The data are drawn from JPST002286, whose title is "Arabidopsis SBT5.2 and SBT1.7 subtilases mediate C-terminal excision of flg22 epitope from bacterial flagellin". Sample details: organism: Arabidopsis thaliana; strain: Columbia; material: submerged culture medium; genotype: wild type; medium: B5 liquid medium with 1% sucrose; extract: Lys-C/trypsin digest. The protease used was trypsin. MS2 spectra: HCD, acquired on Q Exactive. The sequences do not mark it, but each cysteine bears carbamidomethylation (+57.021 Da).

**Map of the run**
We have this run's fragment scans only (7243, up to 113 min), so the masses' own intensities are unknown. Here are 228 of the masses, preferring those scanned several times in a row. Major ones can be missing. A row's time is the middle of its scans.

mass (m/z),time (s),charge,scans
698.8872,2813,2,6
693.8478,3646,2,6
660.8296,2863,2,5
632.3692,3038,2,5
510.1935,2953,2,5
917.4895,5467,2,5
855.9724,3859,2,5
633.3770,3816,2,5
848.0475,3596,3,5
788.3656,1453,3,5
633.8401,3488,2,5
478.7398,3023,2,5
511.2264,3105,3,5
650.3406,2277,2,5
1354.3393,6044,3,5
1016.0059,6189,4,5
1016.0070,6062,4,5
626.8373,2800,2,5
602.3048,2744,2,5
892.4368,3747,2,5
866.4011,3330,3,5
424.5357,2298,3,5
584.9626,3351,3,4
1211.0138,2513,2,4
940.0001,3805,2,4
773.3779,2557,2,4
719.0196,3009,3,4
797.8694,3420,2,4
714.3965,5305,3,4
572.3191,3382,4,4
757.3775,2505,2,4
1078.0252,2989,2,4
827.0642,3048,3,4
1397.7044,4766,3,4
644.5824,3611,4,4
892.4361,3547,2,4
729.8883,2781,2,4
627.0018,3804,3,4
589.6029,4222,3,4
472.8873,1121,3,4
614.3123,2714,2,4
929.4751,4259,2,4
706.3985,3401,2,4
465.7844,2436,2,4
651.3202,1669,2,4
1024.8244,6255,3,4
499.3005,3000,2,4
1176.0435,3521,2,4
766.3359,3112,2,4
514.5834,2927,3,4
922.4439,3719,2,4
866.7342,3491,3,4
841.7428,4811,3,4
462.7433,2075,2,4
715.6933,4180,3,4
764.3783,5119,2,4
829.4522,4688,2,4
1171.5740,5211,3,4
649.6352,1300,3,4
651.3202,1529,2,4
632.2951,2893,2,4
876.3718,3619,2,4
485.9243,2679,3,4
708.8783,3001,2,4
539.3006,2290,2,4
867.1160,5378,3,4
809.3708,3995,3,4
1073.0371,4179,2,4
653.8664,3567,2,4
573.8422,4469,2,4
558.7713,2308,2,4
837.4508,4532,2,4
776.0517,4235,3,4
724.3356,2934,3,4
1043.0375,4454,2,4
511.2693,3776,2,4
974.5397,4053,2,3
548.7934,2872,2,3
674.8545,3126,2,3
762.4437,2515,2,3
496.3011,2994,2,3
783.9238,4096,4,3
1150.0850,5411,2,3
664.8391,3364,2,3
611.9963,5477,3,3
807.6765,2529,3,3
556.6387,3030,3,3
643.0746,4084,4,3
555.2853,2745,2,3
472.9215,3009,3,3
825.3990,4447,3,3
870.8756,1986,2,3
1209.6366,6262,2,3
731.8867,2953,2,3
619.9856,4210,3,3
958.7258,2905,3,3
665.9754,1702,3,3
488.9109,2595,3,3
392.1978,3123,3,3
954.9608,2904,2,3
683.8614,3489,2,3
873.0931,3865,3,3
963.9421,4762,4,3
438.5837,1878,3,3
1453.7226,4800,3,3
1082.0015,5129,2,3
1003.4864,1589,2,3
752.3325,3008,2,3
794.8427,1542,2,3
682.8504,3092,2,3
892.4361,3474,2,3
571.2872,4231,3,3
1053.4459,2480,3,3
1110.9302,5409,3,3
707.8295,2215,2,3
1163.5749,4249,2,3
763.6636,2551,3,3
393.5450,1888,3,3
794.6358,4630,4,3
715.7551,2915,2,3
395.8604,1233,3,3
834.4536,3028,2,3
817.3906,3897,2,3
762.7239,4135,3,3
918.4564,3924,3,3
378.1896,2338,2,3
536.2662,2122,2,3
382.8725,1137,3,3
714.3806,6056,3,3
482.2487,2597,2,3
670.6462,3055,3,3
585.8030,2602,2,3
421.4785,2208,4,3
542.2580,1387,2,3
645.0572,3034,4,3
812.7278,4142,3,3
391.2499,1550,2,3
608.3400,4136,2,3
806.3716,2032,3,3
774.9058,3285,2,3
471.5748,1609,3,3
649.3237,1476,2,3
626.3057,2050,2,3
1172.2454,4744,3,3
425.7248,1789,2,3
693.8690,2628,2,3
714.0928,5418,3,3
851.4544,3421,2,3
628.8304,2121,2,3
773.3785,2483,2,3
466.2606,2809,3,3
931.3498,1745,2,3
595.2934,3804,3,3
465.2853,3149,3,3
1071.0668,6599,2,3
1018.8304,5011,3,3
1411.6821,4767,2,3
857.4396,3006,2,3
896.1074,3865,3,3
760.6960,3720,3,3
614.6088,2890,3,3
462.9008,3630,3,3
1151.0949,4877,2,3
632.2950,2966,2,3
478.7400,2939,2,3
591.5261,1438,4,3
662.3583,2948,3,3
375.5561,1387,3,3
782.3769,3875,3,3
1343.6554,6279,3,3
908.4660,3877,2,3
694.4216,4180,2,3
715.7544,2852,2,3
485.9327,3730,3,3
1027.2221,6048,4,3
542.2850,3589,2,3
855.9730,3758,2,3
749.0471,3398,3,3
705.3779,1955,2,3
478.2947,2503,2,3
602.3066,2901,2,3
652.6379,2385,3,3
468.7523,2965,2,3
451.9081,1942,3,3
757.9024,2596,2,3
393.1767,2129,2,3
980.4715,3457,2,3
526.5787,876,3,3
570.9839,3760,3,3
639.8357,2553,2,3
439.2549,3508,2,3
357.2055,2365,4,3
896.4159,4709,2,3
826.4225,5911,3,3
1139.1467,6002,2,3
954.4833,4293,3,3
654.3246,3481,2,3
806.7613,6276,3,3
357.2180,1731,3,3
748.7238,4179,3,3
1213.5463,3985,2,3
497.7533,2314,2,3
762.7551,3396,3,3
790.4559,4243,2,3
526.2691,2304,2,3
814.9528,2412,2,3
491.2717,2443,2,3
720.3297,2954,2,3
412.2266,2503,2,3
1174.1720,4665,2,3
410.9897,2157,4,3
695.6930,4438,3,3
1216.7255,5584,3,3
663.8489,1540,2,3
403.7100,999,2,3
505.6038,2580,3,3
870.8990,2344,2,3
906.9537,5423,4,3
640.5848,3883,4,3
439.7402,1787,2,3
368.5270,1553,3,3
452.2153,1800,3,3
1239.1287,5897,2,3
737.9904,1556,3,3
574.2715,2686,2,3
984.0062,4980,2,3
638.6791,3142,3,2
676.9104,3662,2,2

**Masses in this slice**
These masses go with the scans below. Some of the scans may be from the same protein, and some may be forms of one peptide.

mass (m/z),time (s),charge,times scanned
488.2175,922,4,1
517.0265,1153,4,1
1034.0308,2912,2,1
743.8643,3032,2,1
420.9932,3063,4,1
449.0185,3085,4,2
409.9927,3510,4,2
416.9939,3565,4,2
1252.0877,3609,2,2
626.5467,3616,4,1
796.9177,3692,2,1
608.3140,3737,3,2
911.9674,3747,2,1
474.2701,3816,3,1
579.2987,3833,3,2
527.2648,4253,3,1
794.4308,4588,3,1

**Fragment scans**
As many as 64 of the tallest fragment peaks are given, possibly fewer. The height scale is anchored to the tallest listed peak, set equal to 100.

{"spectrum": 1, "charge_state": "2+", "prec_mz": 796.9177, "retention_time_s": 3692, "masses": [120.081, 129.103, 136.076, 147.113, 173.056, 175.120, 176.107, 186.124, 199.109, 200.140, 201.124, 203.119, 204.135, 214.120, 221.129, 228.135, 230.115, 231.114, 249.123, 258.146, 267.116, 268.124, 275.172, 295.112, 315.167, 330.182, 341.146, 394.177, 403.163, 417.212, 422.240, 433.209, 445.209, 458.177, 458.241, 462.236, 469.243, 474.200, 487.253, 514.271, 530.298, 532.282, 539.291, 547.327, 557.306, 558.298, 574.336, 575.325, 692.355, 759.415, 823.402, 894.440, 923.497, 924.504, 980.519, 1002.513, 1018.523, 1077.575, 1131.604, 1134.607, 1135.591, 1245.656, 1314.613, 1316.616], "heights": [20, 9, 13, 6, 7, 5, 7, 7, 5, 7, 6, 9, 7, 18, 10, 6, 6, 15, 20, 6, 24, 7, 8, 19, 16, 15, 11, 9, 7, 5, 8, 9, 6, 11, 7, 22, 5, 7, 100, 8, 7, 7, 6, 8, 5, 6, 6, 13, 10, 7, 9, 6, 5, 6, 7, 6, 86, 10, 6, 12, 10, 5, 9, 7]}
Annotation:
y1 147.113
y4 487.253
y9 1018.523
y10 1131.604
y11 1245.656
b2 249.123
b4 462.236
b5 575.325
y1-H2O 129.103
y2-H2O 258.146
y4-H2O 469.243
b2-H2O 231.114
b3-H2O 330.182
b4-NH3 445.209
b5-H2O 557.306
b5-NH3 558.298
a2 221.129
a5 547.327
int(VN-CO) 186.124
int(PT) 199.109
int(NI-CO) 200.140
int(TV) 201.124
int(VN) 214.120
int(NI) 228.135
int(TVN) 315.167
int(PNE) 341.146
int(PTSF) 433.209
int(FVPN) 458.241
int(PTSFV) 532.282
immonium F 120.081
First choice: FTVNIPTSFVPNEK
Match probability: 90%
Likely also present: M[Oxidation]FYGPGGPYALFAGK (2+, m/z 796.38): y2 204.135, y3 275.172, b2 295.112, y4 422.240, b3 458.177, y9 923.497, y10 980.519, y11 1077.575

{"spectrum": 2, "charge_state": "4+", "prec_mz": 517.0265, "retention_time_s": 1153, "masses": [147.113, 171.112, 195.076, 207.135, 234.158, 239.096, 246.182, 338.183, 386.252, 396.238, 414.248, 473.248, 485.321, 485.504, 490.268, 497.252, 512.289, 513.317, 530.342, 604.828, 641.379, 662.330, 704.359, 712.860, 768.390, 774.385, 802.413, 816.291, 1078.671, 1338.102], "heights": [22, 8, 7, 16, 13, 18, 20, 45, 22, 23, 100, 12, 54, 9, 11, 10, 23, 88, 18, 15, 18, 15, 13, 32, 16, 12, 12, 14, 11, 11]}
Annotation:
y1 147.113
y2 246.182
y4 512.289
y10++ 604.828
y11++ 662.330
y12++ 712.860
b4 414.248
b5 513.317
b6 641.379
y12-NH3++ 704.359
b4-H2O 396.238
b14-H2O++ 768.390
a4 386.252
a5 485.321
int(LG) 171.112
First choice: RLGSVQTDNTDRPIHEVK
Match probability: 90%

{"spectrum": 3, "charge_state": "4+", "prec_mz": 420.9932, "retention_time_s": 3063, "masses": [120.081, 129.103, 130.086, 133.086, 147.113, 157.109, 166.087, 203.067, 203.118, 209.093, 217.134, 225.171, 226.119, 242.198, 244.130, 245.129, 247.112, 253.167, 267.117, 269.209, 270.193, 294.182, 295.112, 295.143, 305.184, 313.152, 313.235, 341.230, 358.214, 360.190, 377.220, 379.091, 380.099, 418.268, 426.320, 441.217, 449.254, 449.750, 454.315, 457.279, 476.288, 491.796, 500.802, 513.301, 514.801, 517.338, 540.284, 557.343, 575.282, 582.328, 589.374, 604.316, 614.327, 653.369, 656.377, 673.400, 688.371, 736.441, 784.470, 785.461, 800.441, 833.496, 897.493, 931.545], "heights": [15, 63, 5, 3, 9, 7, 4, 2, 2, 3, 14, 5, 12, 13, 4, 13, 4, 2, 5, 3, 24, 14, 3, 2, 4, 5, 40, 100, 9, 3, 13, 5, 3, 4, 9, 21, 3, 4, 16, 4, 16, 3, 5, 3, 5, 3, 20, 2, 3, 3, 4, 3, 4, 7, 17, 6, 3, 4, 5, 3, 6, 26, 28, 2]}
Annotation:
y1 147.113
y2 294.182
y3 441.217
y4 540.284
y5 653.369
y6 800.441
y7 897.493
y7++ 449.254
y8++ 513.301
y10++ 614.327
b2 270.193
b3 341.230
b4 454.315
b6 656.377
b7 784.470
b9++ 514.801
y1-H2O 129.103
y1-NH3 130.086
y3-CH4SO 377.220
y4-CH4SO 476.288
y5-CH4SO 589.374
y6-CH4SO 736.441
y7-CH4SO 833.496
y10-CH4SO++ 582.328
b2-NH3 253.167
a2 242.198
a3 313.235
a4 426.320
int(SD) 203.067
int(PF-CO) 217.134
int(DK) 244.130
int(PF) 245.129
int(VM[Oxidation]) 247.112
int(M[Oxidation]F-CO) 267.117
int(M[Oxidation]F) 295.112
int(PFL) 358.214
int(PFLV) 457.279
int(PFLVM[Oxidation]) 604.316
immonium F 120.081
First choice: RLALSDKPFLVM[Oxidation]FK
Match probability: 99%

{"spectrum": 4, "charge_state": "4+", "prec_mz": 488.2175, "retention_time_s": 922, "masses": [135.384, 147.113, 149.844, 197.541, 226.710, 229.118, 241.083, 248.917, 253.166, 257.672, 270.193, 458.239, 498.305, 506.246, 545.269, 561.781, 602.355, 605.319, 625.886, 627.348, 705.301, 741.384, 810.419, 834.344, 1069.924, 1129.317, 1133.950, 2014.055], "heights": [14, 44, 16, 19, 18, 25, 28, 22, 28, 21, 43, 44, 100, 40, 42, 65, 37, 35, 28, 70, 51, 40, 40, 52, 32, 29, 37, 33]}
Annotation:
y1 147.113
y4 458.239
y5 545.269
y6 705.301
y7 834.344
b2 270.193
b4 498.305
b5 627.348
b6 741.384
b2-NH3 253.166
b7-H2O 810.419
int(ID) 229.118
First choice: LRIDENSCQECSSSHK
Match probability: 99%

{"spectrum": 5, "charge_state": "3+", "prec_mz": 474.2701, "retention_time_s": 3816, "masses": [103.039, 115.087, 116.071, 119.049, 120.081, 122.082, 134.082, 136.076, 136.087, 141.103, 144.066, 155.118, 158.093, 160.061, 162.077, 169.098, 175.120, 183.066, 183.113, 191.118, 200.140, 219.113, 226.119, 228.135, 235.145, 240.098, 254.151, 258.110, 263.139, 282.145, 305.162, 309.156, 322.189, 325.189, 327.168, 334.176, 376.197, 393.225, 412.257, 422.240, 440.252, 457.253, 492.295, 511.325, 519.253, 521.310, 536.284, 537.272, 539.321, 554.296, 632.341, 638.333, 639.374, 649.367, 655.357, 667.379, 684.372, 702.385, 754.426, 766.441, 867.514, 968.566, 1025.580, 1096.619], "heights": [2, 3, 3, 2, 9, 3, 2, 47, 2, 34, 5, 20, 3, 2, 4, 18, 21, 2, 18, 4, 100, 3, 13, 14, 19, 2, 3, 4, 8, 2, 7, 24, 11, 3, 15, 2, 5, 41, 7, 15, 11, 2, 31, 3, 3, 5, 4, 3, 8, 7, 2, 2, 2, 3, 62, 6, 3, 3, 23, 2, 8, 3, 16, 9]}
Annotation:
y1 175.120
y2 322.189
y3 393.225
y4 492.295
y5 655.357
y6 754.426
y7 867.514
y8 968.566
y9 1025.580
y10 1096.619
b2 228.135
b3 325.189
b6 554.296
b7 667.379
b8 766.441
y1-NH3 158.093
y2-NH3 305.162
y3-NH3 376.197
y5-NH3 638.333
b6-H2O 536.284
b6-NH3 537.272
b7-H2O 649.367
a2 200.140
int(PA-CO) 141.103
int(PA) 169.098
int(AF-CO) 191.118
int(AF) 219.113
int(PAG) 226.119
int(VY-CO) 235.145
int(VY) 263.139
int(PAGT) 327.168
int(YVA) 334.176
int(PAGTL) 440.252
int(PAGTLV) 539.321
immonium F 120.081
immonium Y 136.076
First choice: NIPAGTLVYVAFR
Match probability: 99%

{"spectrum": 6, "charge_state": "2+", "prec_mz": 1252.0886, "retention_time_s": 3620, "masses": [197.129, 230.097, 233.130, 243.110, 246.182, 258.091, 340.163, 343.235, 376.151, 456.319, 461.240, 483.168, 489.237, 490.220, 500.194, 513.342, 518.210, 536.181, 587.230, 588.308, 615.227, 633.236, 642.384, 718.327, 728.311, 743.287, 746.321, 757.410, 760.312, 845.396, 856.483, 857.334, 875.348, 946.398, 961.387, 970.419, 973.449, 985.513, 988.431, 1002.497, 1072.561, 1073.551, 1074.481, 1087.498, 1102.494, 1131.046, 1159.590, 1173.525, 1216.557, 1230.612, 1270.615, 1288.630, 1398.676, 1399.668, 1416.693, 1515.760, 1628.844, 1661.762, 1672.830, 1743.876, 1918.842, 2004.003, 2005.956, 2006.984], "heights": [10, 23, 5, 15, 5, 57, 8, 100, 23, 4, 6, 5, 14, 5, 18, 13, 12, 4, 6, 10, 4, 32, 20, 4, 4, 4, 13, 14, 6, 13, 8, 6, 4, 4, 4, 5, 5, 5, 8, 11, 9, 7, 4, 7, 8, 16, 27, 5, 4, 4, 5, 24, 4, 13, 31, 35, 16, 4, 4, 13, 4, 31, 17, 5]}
Annotation:
y2 246.182
y3 343.235
y4 456.319
y5 513.342
y6 642.384
y7 757.410
y8 856.483
y10 1072.561
y11 1159.590
y12 1288.630
y13 1416.693
y14 1515.760
y15 1628.844
y16 1743.876
y18 2004.003
y18++ 1002.497
y20++ 1131.046
b3 243.110
b4 340.163
b5 500.194
b7 760.312
b8 875.348
b9 988.431
b10 1087.498
y12-H2O 1270.615
y13-H2O 1398.676
y13-NH3 1399.668
b5-NH3 483.168
b7-NH3 743.287
b8-H2O 857.334
b9-H2O 970.419
int(PV) 197.129
int(PC-CO) 230.097
int(PC) 258.091
int(PYD) 376.151
int(PYDI) 489.237
int(PCPY) 518.210
int(CPYD) 536.181
int(PYDIV) 588.308
int(PCPYD) 633.236
int(PCPYDI) 746.321
First choice: GGQPCPYDIVQESSEVDEGIPVK
Match probability: 99%

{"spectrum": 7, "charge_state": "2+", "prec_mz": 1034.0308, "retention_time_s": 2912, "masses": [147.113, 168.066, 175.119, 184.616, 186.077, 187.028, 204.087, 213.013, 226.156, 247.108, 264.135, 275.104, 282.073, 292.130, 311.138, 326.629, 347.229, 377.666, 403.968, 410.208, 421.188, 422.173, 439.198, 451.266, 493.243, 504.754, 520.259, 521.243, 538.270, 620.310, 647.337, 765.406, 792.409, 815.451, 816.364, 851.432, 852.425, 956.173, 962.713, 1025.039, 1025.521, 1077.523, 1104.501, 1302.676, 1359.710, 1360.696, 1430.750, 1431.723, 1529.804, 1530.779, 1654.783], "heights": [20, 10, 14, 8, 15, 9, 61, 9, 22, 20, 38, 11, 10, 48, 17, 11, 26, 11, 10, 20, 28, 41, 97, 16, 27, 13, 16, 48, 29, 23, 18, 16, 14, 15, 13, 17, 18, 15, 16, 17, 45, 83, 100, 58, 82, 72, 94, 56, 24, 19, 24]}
Annotation:
y1 147.113
y3 347.229
y6 647.337
y8 851.432
y10 1077.523
y12 1302.676
y13 1359.710
y14 1430.750
y15 1529.804
b2 292.130
b3 439.198
b4 538.270
b7 765.406
b2-NH3 275.104
b3-H2O 421.188
b3-NH3 422.173
b4-H2O 520.259
b4-NH3 521.243
b5-NH3 620.310
b16-NH3++ 852.425
a2 264.135
p-H2O++ 1025.039
p-NH3++ 1025.521
int(PK) 226.156
int(YF) 311.138
int(YFV) 410.208
First choice: QYFVVAGPKPEGFGQDSLK
Match probability: 99%

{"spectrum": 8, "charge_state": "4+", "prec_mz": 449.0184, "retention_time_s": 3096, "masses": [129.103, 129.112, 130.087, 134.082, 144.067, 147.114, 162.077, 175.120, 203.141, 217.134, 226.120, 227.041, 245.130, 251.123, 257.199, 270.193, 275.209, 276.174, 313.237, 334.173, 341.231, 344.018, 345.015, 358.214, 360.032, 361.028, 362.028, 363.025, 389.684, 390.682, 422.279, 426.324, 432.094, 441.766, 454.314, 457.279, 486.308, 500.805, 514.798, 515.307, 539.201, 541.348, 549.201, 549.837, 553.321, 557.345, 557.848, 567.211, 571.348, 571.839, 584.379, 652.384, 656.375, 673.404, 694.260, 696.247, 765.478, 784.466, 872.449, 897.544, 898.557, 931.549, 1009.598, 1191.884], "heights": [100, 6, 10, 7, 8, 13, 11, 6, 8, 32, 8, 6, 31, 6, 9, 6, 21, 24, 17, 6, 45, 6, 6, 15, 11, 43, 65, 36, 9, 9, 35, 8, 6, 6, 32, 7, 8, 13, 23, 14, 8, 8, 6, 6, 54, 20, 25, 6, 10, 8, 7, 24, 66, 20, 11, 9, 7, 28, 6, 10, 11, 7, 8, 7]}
Compared with scan 3, the neutral mass is about 112.10 Da heavier. The peaks in common include scan 3's b2, b3, b4, b6, b7, b9++ and y1. Moved by the same mass: scan 3's y3 to 553.321 (y4 here), y4 to 652.384 (y5 here), y5 to 765.478 (y6 here), y7 to 1009.598 (y8 here).
Annotation:
y1 147.114
y2 275.209
y3 422.279
y4 553.321
y5 652.384
y6 765.478
y8 1009.598
b2 270.193
b3 341.231
b4 454.314
b5 541.348
b6 656.375
b7 784.466
b9++ 514.798
b10++ 571.348
y1-H2O 129.103
y1-NH3 130.087
y2-H2O 257.199
a1 129.112
a3 313.237
a4 426.324
int(PFL) 358.214
int(PFLV) 457.279
int(KPFL) 486.308
First choice: RLALSDKPFLVMFKK
Match probability: 99%

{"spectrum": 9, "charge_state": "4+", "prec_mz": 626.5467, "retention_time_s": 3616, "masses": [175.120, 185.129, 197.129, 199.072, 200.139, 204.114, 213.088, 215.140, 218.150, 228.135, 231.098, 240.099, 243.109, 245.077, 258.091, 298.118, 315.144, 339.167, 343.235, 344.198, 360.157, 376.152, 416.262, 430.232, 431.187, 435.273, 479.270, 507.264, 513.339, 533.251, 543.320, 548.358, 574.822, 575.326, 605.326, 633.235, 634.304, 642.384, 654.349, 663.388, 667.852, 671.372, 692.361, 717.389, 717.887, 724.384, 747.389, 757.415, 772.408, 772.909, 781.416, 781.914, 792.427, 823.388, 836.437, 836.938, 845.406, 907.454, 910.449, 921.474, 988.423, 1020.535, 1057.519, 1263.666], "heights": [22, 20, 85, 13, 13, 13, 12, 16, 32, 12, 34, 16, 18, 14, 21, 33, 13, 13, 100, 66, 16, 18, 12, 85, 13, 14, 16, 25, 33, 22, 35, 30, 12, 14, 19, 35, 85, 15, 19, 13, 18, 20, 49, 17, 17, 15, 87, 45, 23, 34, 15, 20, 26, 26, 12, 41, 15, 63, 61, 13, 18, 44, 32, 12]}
The same neutral mass as scan 6, at another charge and at about the same time. Recurring here: that scan's b3, b9, y3, y5, y6 and y7.
Annotation:
y3 343.235
y5 513.339
y6 642.384
y7 757.415
b3 243.109
b9 988.423
First choice: GGQPCPYDIVQESSEVDEGIPVK
Match probability: 90%

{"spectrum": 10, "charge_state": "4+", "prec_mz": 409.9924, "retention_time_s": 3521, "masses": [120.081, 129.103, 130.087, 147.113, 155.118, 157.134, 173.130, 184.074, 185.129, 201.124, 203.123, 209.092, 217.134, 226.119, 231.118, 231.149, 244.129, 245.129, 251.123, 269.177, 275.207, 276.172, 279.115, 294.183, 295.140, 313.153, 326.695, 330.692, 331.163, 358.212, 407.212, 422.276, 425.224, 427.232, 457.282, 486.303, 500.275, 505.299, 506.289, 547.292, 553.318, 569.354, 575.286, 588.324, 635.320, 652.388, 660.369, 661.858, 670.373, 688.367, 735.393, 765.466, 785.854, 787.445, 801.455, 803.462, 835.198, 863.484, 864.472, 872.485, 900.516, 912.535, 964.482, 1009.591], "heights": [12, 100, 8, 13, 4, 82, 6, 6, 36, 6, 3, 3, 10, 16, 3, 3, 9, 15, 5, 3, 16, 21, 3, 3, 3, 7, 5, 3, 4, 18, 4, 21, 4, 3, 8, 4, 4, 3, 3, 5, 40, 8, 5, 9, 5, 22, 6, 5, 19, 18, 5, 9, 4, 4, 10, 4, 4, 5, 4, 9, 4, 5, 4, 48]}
Against scan 8, this peptide measures about 156.10 Da lighter. Recurring here: scan 8's y1, y2, y3, y4, y5, y6 and y8. Moved by the same mass: scan 8's b3 to 185.129 (b2 here), b6 to 500.275 (b5 here).
Annotation:
y1 147.113
y2 275.207
y3 422.276
y4 553.318
y5 652.388
y5++ 326.695
y6 765.466
y7 912.535
y8 1009.591
y8++ 505.299
y9++ 569.354
y11++ 670.373
b2 185.129
b5 500.275
b8 872.485
y1-H2O 129.103
y1-NH3 130.087
y11-NH3++ 661.858
a2 157.134
int(LS-CO) 173.130
int(LS) 201.124
int(VM-CO) 203.123
int(PF-CO) 217.134
int(VM) 231.118
int(DK) 244.129
int(PF) 245.129
int(MF-CO) 251.123
int(FK) 276.172
int(MF) 279.115
int(SDK-H2O) 313.153
int(SDK) 331.163
int(PFL) 358.212
int(MFK) 407.212
int(PFLV) 457.282
int(PFLVM) 588.324
int(PFLVMF) 735.393
immonium F 120.081
First choice: LALSDKPFLVMFKK
Match probability: 99%

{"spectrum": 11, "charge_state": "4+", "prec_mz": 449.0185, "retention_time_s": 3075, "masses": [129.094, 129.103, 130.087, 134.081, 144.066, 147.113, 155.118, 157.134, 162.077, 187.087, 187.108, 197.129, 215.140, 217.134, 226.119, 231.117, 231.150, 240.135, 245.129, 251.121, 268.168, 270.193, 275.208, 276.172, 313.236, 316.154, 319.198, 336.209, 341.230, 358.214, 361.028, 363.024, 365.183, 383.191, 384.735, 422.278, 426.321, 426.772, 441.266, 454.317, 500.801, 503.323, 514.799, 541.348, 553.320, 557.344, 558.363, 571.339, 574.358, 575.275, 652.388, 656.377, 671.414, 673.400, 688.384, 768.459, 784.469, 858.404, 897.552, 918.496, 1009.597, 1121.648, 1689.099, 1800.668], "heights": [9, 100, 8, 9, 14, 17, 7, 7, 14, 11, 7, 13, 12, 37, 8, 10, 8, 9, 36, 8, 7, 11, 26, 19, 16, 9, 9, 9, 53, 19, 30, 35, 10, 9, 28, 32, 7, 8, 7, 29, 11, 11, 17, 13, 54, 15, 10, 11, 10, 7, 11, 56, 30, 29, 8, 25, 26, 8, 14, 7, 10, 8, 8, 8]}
Same precursor as scan 8 and at about the same time. Recurring here: that scan's b9++, b10++, y1, y2, y3, y4, y5 and y8.
Annotation:
y1 147.113
y2 275.208
y3 422.278
y4 553.320
y5 652.388
y8 1009.597
b2 270.193
b3 341.230
b4 454.317
b5 541.348
b6 656.377
b7 784.469
b8++ 441.266
b9++ 514.799
b10++ 571.339
y1-H2O 129.103
y1-NH3 130.087
a3 313.236
a4 426.321
int(LSD) 316.154
int(PFL) 358.214
First choice: RLALSDKPFLVMFKK
Match probability: 99%

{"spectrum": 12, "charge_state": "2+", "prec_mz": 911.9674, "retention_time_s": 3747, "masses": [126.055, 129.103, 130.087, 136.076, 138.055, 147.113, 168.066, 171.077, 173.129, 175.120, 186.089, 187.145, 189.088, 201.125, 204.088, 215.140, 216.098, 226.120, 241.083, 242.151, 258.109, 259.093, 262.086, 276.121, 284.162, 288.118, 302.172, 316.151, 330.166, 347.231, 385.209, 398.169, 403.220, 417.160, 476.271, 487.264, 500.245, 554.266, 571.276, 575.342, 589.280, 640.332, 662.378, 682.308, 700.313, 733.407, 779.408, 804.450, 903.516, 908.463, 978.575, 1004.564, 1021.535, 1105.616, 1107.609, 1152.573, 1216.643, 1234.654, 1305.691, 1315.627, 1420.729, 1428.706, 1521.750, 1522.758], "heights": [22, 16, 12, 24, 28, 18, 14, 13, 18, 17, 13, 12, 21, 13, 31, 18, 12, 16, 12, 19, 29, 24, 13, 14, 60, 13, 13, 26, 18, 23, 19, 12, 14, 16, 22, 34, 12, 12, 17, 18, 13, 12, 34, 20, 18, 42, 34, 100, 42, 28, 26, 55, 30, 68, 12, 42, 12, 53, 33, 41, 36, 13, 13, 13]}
Annotation:
y1 147.113
y3 347.231
y4 476.271
y5 575.342
y6 662.378
y7 733.407
y8 804.450
y9 903.516
y10 1004.564
y11 1105.616
y12 1234.654
y13 1305.691
y14 1420.729
y15 1521.750
b2 189.088
b3 302.172
b4 403.220
b6 589.280
y1-H2O 129.103
y1-NH3 130.087
y12-H2O 1216.643
b2-H2O 171.077
b3-H2O 284.162
b4-H2O 385.209
b6-H2O 571.276
b7-H2O 700.313
int(TV-CO) 173.129
int(TL-CO) 187.145
int(TV) 201.125
int(TL) 215.140
int(VAA) 242.151
int(TDA) 288.118
int(SVE) 316.151
int(LTD) 330.166
int(TDAE) 417.160
y15 isotope 1522.758
First choice: STLTDAETTVAASVETVK
Match probability: 99%

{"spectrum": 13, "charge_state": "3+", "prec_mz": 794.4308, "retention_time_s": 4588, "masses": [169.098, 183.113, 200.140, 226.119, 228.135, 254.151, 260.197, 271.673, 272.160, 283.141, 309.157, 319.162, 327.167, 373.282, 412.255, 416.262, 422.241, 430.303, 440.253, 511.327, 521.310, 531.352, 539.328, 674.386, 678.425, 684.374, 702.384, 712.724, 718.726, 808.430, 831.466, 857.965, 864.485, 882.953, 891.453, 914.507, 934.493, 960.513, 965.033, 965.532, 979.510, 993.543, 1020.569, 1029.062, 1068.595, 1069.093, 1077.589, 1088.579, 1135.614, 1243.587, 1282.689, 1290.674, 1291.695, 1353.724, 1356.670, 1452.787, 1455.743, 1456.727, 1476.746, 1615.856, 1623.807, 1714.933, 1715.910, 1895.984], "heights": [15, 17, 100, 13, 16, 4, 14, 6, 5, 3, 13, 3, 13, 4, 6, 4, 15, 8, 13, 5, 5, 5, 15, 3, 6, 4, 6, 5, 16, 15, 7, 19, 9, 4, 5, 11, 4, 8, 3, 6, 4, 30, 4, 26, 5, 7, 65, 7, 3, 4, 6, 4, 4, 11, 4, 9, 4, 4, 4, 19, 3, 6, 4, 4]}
Relative to scan 5, this peptide measures about 960.48 Da heavier. The peaks in common include scan 5's b2. Shifted by that mass: scan 5's y1 to 1135.614 (y10 here), y2 to 1282.689 (y11 here), y3 to 1353.724 (y12 here), y4 to 1452.787 (y13 here), y5 to 1615.856 (y14 here).
Annotation:
y2 260.197
y3 373.282
y4 430.303
y5 531.352
y6 678.425
y8 864.485
y9 979.510
y10 1135.614
y11 1282.689
y12 1353.724
y13 1452.787
y14 1615.856
y14++ 808.430
y15 1714.933
y15++ 857.965
y16++ 914.507
y17++ 965.033
y18++ 993.543
y19++ 1029.062
y20++ 1077.589
y20+++ 718.726
b2 228.135
a2 200.140
int(PA) 169.098
int(PAG) 226.119
int(GTL-H2O) 254.151
int(GTL) 272.160
int(PAGT) 327.167
int(PAGTL) 440.253
y17++ isotope 965.532
First choice: NIPAGTLVYVAFRDGEFTGLLK
Match probability: 99%

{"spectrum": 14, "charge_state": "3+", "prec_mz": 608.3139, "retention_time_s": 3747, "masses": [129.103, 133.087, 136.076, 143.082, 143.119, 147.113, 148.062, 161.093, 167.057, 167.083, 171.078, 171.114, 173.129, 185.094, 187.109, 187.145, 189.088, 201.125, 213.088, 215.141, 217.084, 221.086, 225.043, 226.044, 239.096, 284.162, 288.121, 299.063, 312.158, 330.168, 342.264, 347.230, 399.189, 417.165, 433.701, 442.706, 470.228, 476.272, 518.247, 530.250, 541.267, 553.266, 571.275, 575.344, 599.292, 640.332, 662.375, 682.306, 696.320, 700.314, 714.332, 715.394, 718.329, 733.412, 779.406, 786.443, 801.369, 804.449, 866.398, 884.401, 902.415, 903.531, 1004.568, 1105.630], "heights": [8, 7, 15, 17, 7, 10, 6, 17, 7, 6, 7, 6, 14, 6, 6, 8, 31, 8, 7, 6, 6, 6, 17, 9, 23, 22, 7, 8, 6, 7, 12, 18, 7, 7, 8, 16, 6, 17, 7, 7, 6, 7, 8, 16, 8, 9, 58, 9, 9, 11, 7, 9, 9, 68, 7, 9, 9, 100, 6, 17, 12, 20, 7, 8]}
Same neutral mass as scan 12, at another charge and at about the same time. The peaks in common include scan 12's y1, y3, y4, y5, y6, y7, y8 and y10.
Annotation:
y1 147.113
y3 347.230
y4 476.272
y5 575.344
y6 662.375
y7 733.412
y8 804.449
y10 1004.568
b2 189.088
b5 518.247
b7 718.329
y1-H2O 129.103
y8-H2O 786.443
b2-H2O 171.078
b3-H2O 284.162
b6-H2O 571.275
b7-H2O 700.314
b8-H2O 801.369
b9-H2O 902.415
a2 161.093
int(AA) 143.082
int(VA-CO) 143.119
int(VA) 171.114
int(TV-CO) 173.129
int(SV) 187.109
int(TL-CO) 187.145
int(TV) 201.125
int(TL) 215.141
int(TD) 217.084
int(TDA) 288.121
int(LTD-H2O) 312.158
int(LTD) 330.168
int(TDAE) 417.165
First choice: STLTDAETTVAASVETVK
Match probability: 99%

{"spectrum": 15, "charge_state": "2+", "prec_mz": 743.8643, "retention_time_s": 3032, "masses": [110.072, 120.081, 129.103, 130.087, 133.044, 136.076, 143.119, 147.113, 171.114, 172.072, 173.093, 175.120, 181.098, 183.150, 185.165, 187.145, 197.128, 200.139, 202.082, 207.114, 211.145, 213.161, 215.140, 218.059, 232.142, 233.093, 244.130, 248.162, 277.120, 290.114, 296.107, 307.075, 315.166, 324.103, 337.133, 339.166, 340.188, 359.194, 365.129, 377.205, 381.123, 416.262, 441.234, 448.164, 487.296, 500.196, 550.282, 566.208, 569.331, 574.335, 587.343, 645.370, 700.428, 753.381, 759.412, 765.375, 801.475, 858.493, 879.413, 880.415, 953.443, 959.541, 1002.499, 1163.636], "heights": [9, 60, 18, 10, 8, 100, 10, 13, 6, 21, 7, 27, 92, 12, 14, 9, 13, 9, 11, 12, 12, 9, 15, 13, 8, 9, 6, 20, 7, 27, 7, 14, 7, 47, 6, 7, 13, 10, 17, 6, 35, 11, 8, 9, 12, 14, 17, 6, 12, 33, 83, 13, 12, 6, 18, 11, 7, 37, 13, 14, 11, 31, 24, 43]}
Annotation:
y1 147.113
y2 248.162
y3 377.205
y5 587.343
y6 700.428
y7 801.475
y8 858.493
y9 959.541
y11 1163.636
b2 324.103
b3 381.123
y1-H2O 129.103
y1-NH3 130.087
y3-H2O 359.194
y5-H2O 569.331
a2 296.107
int(LP-CO) 183.150
int(TL-CO) 187.145
int(TL-H2O) 197.128
int(LP) 211.145
int(TL) 215.140
int(CG) 218.059
int(PLE) 340.188
int(CGF) 365.129
int(PLET) 441.234
immonium F 120.081
immonium C(cam) 133.044
immonium Y 136.076
First choice: YCGFTGTLPLETK
Match probability: 99%

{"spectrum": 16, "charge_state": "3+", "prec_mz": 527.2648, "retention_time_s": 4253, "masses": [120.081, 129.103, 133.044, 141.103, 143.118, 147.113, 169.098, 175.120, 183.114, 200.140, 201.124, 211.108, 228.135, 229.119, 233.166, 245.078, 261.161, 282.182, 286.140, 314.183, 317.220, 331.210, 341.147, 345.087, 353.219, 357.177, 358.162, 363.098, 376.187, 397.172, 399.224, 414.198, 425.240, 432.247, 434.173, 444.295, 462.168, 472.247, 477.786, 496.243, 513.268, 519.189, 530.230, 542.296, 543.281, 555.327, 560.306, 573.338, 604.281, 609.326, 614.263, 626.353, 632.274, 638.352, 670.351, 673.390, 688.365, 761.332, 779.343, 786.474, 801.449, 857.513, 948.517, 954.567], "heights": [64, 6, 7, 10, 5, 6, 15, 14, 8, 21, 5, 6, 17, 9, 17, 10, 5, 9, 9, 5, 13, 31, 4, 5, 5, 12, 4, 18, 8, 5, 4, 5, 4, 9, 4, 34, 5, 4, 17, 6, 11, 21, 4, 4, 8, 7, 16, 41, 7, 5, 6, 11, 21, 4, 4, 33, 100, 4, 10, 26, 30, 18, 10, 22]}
Annotation:
y1 175.120
y3 331.210
y4 444.295
y5 573.338
y6 688.365
y7 801.449
y8 948.517
b3 363.098
b4 462.168
b5 519.189
b6 632.274
b7 779.343
y3-NH3 314.183
y5-H2O 555.327
y6-H2O 670.351
b3-H2O 345.087
b6-H2O 614.263
b7-H2O 761.332
a1 133.044
a4 434.173
a6 604.281
int(ID-CO) 201.124
int(ID) 229.119
int(IF-CO) 233.166
int(DE) 245.078
int(IF) 261.161
int(IDE) 358.162
int(FID) 376.187
int(ELGV) 399.224
immonium F 120.081
First choice: CSDVGIFIDELGVR
Match probability: 99%
Likely also present: NLEVGIPALLQDGIK (3+, m/z 527.31): y1 147.113, b2 228.135, y3 317.220, b3 357.177, y4 432.247, b5 513.268, y5 560.306, b6 626.353, y6 673.390, y7 786.474, y8 857.513, y9 954.567

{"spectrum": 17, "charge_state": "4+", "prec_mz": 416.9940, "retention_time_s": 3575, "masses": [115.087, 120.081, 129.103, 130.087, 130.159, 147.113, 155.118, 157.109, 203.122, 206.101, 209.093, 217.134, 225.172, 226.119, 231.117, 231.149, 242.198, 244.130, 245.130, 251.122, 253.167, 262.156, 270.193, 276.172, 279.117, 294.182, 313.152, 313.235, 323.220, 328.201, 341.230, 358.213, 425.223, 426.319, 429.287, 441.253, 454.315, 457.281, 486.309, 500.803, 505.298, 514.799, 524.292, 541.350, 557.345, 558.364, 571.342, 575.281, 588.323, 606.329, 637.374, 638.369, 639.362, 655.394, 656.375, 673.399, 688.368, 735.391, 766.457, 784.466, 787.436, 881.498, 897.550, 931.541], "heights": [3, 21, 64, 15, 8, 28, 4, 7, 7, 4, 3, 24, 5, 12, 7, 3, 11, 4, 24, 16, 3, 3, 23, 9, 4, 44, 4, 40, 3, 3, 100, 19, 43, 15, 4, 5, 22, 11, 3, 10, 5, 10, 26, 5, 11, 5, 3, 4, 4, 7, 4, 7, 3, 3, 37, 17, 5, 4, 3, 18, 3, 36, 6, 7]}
Compared with scan 3, this peptide measures about 16.00 Da lighter. The peaks in common include scan 3's b2, b3, b4, b6, b7, b9++, y1 and y2. Shifted by that mass, divided by the ion's charge: that scan's y3 to 425.223, y4 to 524.292, y5 to 637.374, y7 to 881.498, y7++ to 441.253.
Annotation:
y1 147.113
y2 294.182
y3 425.223
y4 524.292
y5 637.374
y7 881.498
y7++ 441.253
y8++ 505.298
y10++ 606.329
b2 270.193
b3 341.230
b4 454.315
b5 541.350
b6 656.375
b7 784.466
b9++ 514.799
b10++ 571.342
y1-H2O 129.103
y1-NH3 130.087
y2-H2O 276.172
b2-NH3 253.167
b3-H2O 323.220
b6-H2O 638.369
b7-H2O 766.457
a2 242.198
a3 313.235
a4 426.319
int(VM-CO) 203.122
int(PF-CO) 217.134
int(VM) 231.117
int(DK) 244.130
int(PF) 245.130
int(MF-CO) 251.122
int(MF) 279.117
int(PFL) 358.213
int(PFLV) 457.281
int(KPFL) 486.309
int(PFLVM) 588.323
int(PFLVMF) 735.391
immonium F 120.081
First choice: RLALSDKPFLVMFK
Match probability: 99%

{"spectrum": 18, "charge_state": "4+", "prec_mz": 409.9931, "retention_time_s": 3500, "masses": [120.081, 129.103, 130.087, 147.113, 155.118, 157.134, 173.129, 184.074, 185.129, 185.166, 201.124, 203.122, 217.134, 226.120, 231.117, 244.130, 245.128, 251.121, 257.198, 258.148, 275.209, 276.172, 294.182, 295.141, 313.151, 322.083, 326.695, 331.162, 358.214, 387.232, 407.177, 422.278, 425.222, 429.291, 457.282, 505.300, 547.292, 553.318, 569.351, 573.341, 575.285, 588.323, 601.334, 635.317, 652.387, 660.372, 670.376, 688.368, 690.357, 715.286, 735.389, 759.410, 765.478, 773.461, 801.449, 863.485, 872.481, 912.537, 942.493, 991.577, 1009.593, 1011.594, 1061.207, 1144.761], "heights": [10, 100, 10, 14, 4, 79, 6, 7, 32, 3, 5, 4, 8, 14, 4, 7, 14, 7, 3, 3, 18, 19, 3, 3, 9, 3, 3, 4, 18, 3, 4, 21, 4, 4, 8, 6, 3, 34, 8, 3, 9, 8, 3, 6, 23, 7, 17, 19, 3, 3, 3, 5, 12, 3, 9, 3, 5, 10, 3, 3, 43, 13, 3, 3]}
Same precursor as scan 10 and at about the same time. The peaks in common include scan 10's y5, y5++, y6, y7, y8, y8++, y9++ and y11++.
Annotation:
y1 147.113
y2 275.209
y3 422.278
y4 553.318
y5 652.387
y5++ 326.695
y6 765.478
y7 912.537
y8 1009.593
y8++ 505.300
y9++ 569.351
y11++ 670.376
b2 185.129
b8 872.481
y1-H2O 129.103
y1-NH3 130.087
y2-H2O 257.198
a2 157.134
int(LS-CO) 173.129
int(LS) 201.124
int(VM-CO) 203.122
int(PF-CO) 217.134
int(VM) 231.117
int(DK) 244.130
int(PF) 245.128
int(FK) 276.172
int(SDK-H2O) 313.151
int(SDK) 331.162
int(PFL) 358.214
int(PFLV) 457.282
int(PFLVM) 588.323
int(PFLVMF) 735.389
immonium F 120.081
First choice: LALSDKPFLVMFKK
Match probability: 99%

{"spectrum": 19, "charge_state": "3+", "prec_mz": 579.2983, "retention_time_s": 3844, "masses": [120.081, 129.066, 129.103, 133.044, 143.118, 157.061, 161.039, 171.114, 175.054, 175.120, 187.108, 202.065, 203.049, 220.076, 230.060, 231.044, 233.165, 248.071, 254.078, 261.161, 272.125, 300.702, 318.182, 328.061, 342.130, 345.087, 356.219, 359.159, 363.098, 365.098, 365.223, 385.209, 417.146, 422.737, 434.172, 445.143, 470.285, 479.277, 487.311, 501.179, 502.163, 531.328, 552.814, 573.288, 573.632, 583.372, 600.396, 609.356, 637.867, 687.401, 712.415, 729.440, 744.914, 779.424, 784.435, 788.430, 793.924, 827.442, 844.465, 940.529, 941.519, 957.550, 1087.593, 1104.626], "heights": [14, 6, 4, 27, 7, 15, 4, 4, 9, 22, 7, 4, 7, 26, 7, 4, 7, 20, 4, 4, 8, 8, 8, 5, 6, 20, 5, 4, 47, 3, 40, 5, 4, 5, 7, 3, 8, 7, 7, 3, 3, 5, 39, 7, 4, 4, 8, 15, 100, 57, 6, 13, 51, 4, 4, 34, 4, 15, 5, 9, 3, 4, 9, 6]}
Relative to scan 16, the neutral mass is about 156.10 Da heavier. Recurring here: that scan's b3 and y1. Moved by the same mass: that scan's y3 to 487.311 (y4 here), y4 to 600.396 (y5 here), y5 to 729.440 (y6 here), y6 to 844.465 (y7 here), y7 to 957.550 (y8 here).
Annotation:
y1 175.120
y4 487.311
y5 600.396
y5++ 300.702
y6 729.440
y6++ 365.223
y7 844.465
y7++ 422.737
y8 957.550
y8++ 479.277
y9 1104.626
y9++ 552.814
y10++ 609.356
y11++ 637.867
y12++ 687.401
y13++ 744.914
y14++ 788.430
b2 248.071
b3 363.098
y4-NH3 470.285
y5-NH3 583.372
y6-NH3 712.415
y6-H2O++ 356.219
y7-NH3 827.442
y8-NH3 940.529
y9-NH3 1087.593
y14-H2O++ 779.424
b2-H2O 230.060
b3-H2O 345.087
b5-H2O 501.179
a1 133.044
a2 220.076
int(GI-CO) 143.118
int(GI) 171.114
int(IF-CO) 233.165
int(IF) 261.161
int(DVG) 272.125
int(GIF) 318.182
int(SDVG) 359.159
int(DVGI) 385.209
immonium F 120.081
First choice: CSDVGIFIDELGVRR
Match probability: 99%

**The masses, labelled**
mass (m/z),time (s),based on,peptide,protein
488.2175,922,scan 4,LRIDENSCQECSSSHK,LRK10L-2.4
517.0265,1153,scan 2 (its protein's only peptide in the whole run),RLGSVQTDNTDRPIHEVK,CYP18-2 (rests on one peptide)
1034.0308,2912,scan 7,QYFVVAGPKPEGFGQDSLK,KTI4
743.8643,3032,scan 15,YCGFTGTLPLETK,LRK10L-2.4
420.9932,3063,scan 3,RLALSDKPFLVM[Oxidation]FK,KTI4
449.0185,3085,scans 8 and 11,RLALSDKPFLVMFKK,KTI4
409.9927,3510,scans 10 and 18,LALSDKPFLVMFKK,KTI4
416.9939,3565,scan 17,RLALSDKPFLVMFK,KTI4
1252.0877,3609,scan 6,GGQPCPYDIVQESSEVDEGIPVK,KTI4
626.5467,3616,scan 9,GGQPCPYDIVQESSEVDEGIPVK,KTI4
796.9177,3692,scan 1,FTVNIPTSFVPNEK,LRK10L-2.4
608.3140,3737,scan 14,STLTDAETTVAASVETVK,Expressed protein (O80858)
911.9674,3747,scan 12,STLTDAETTVAASVETVK,Expressed protein (O80858)
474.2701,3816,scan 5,NIPAGTLVYVAFR,ML3
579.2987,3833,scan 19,CSDVGIFIDELGVRR,KTI4
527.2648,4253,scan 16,CSDVGIFIDELGVR,KTI4
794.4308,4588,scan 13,NIPAGTLVYVAFRDGEFTGLLK,ML3

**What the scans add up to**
- Scans 1, 4 and 15: 3 peptides of LEAF RUST 10 DISEASE-RESISTANCE LOCUS RECEPTOR-LIKE PROTEIN KINASE-like 2.4 (LRK10L-2.4, F4HQ22, Arabidopsis thaliana). These scans cover residues 168-181 and 200-228 of its 617 residues.
- Scans 3, 6, 7, 8, 9, 10, 11, 16, 17, 18 and 19: 7 peptides of Kunitz trypsin inhibitor 4 (KTI4, Q8RXD5, Arabidopsis thaliana). These scans cover residues 62-84, 129-147 and 176-204 of its 215 residues.
- Scans 5 and 13: 2 peptides of MD-2-related lipid-recognition protein 3 (ML3, Q9FF98, Arabidopsis thaliana). These scans cover residues 69-90 of its 164 residues.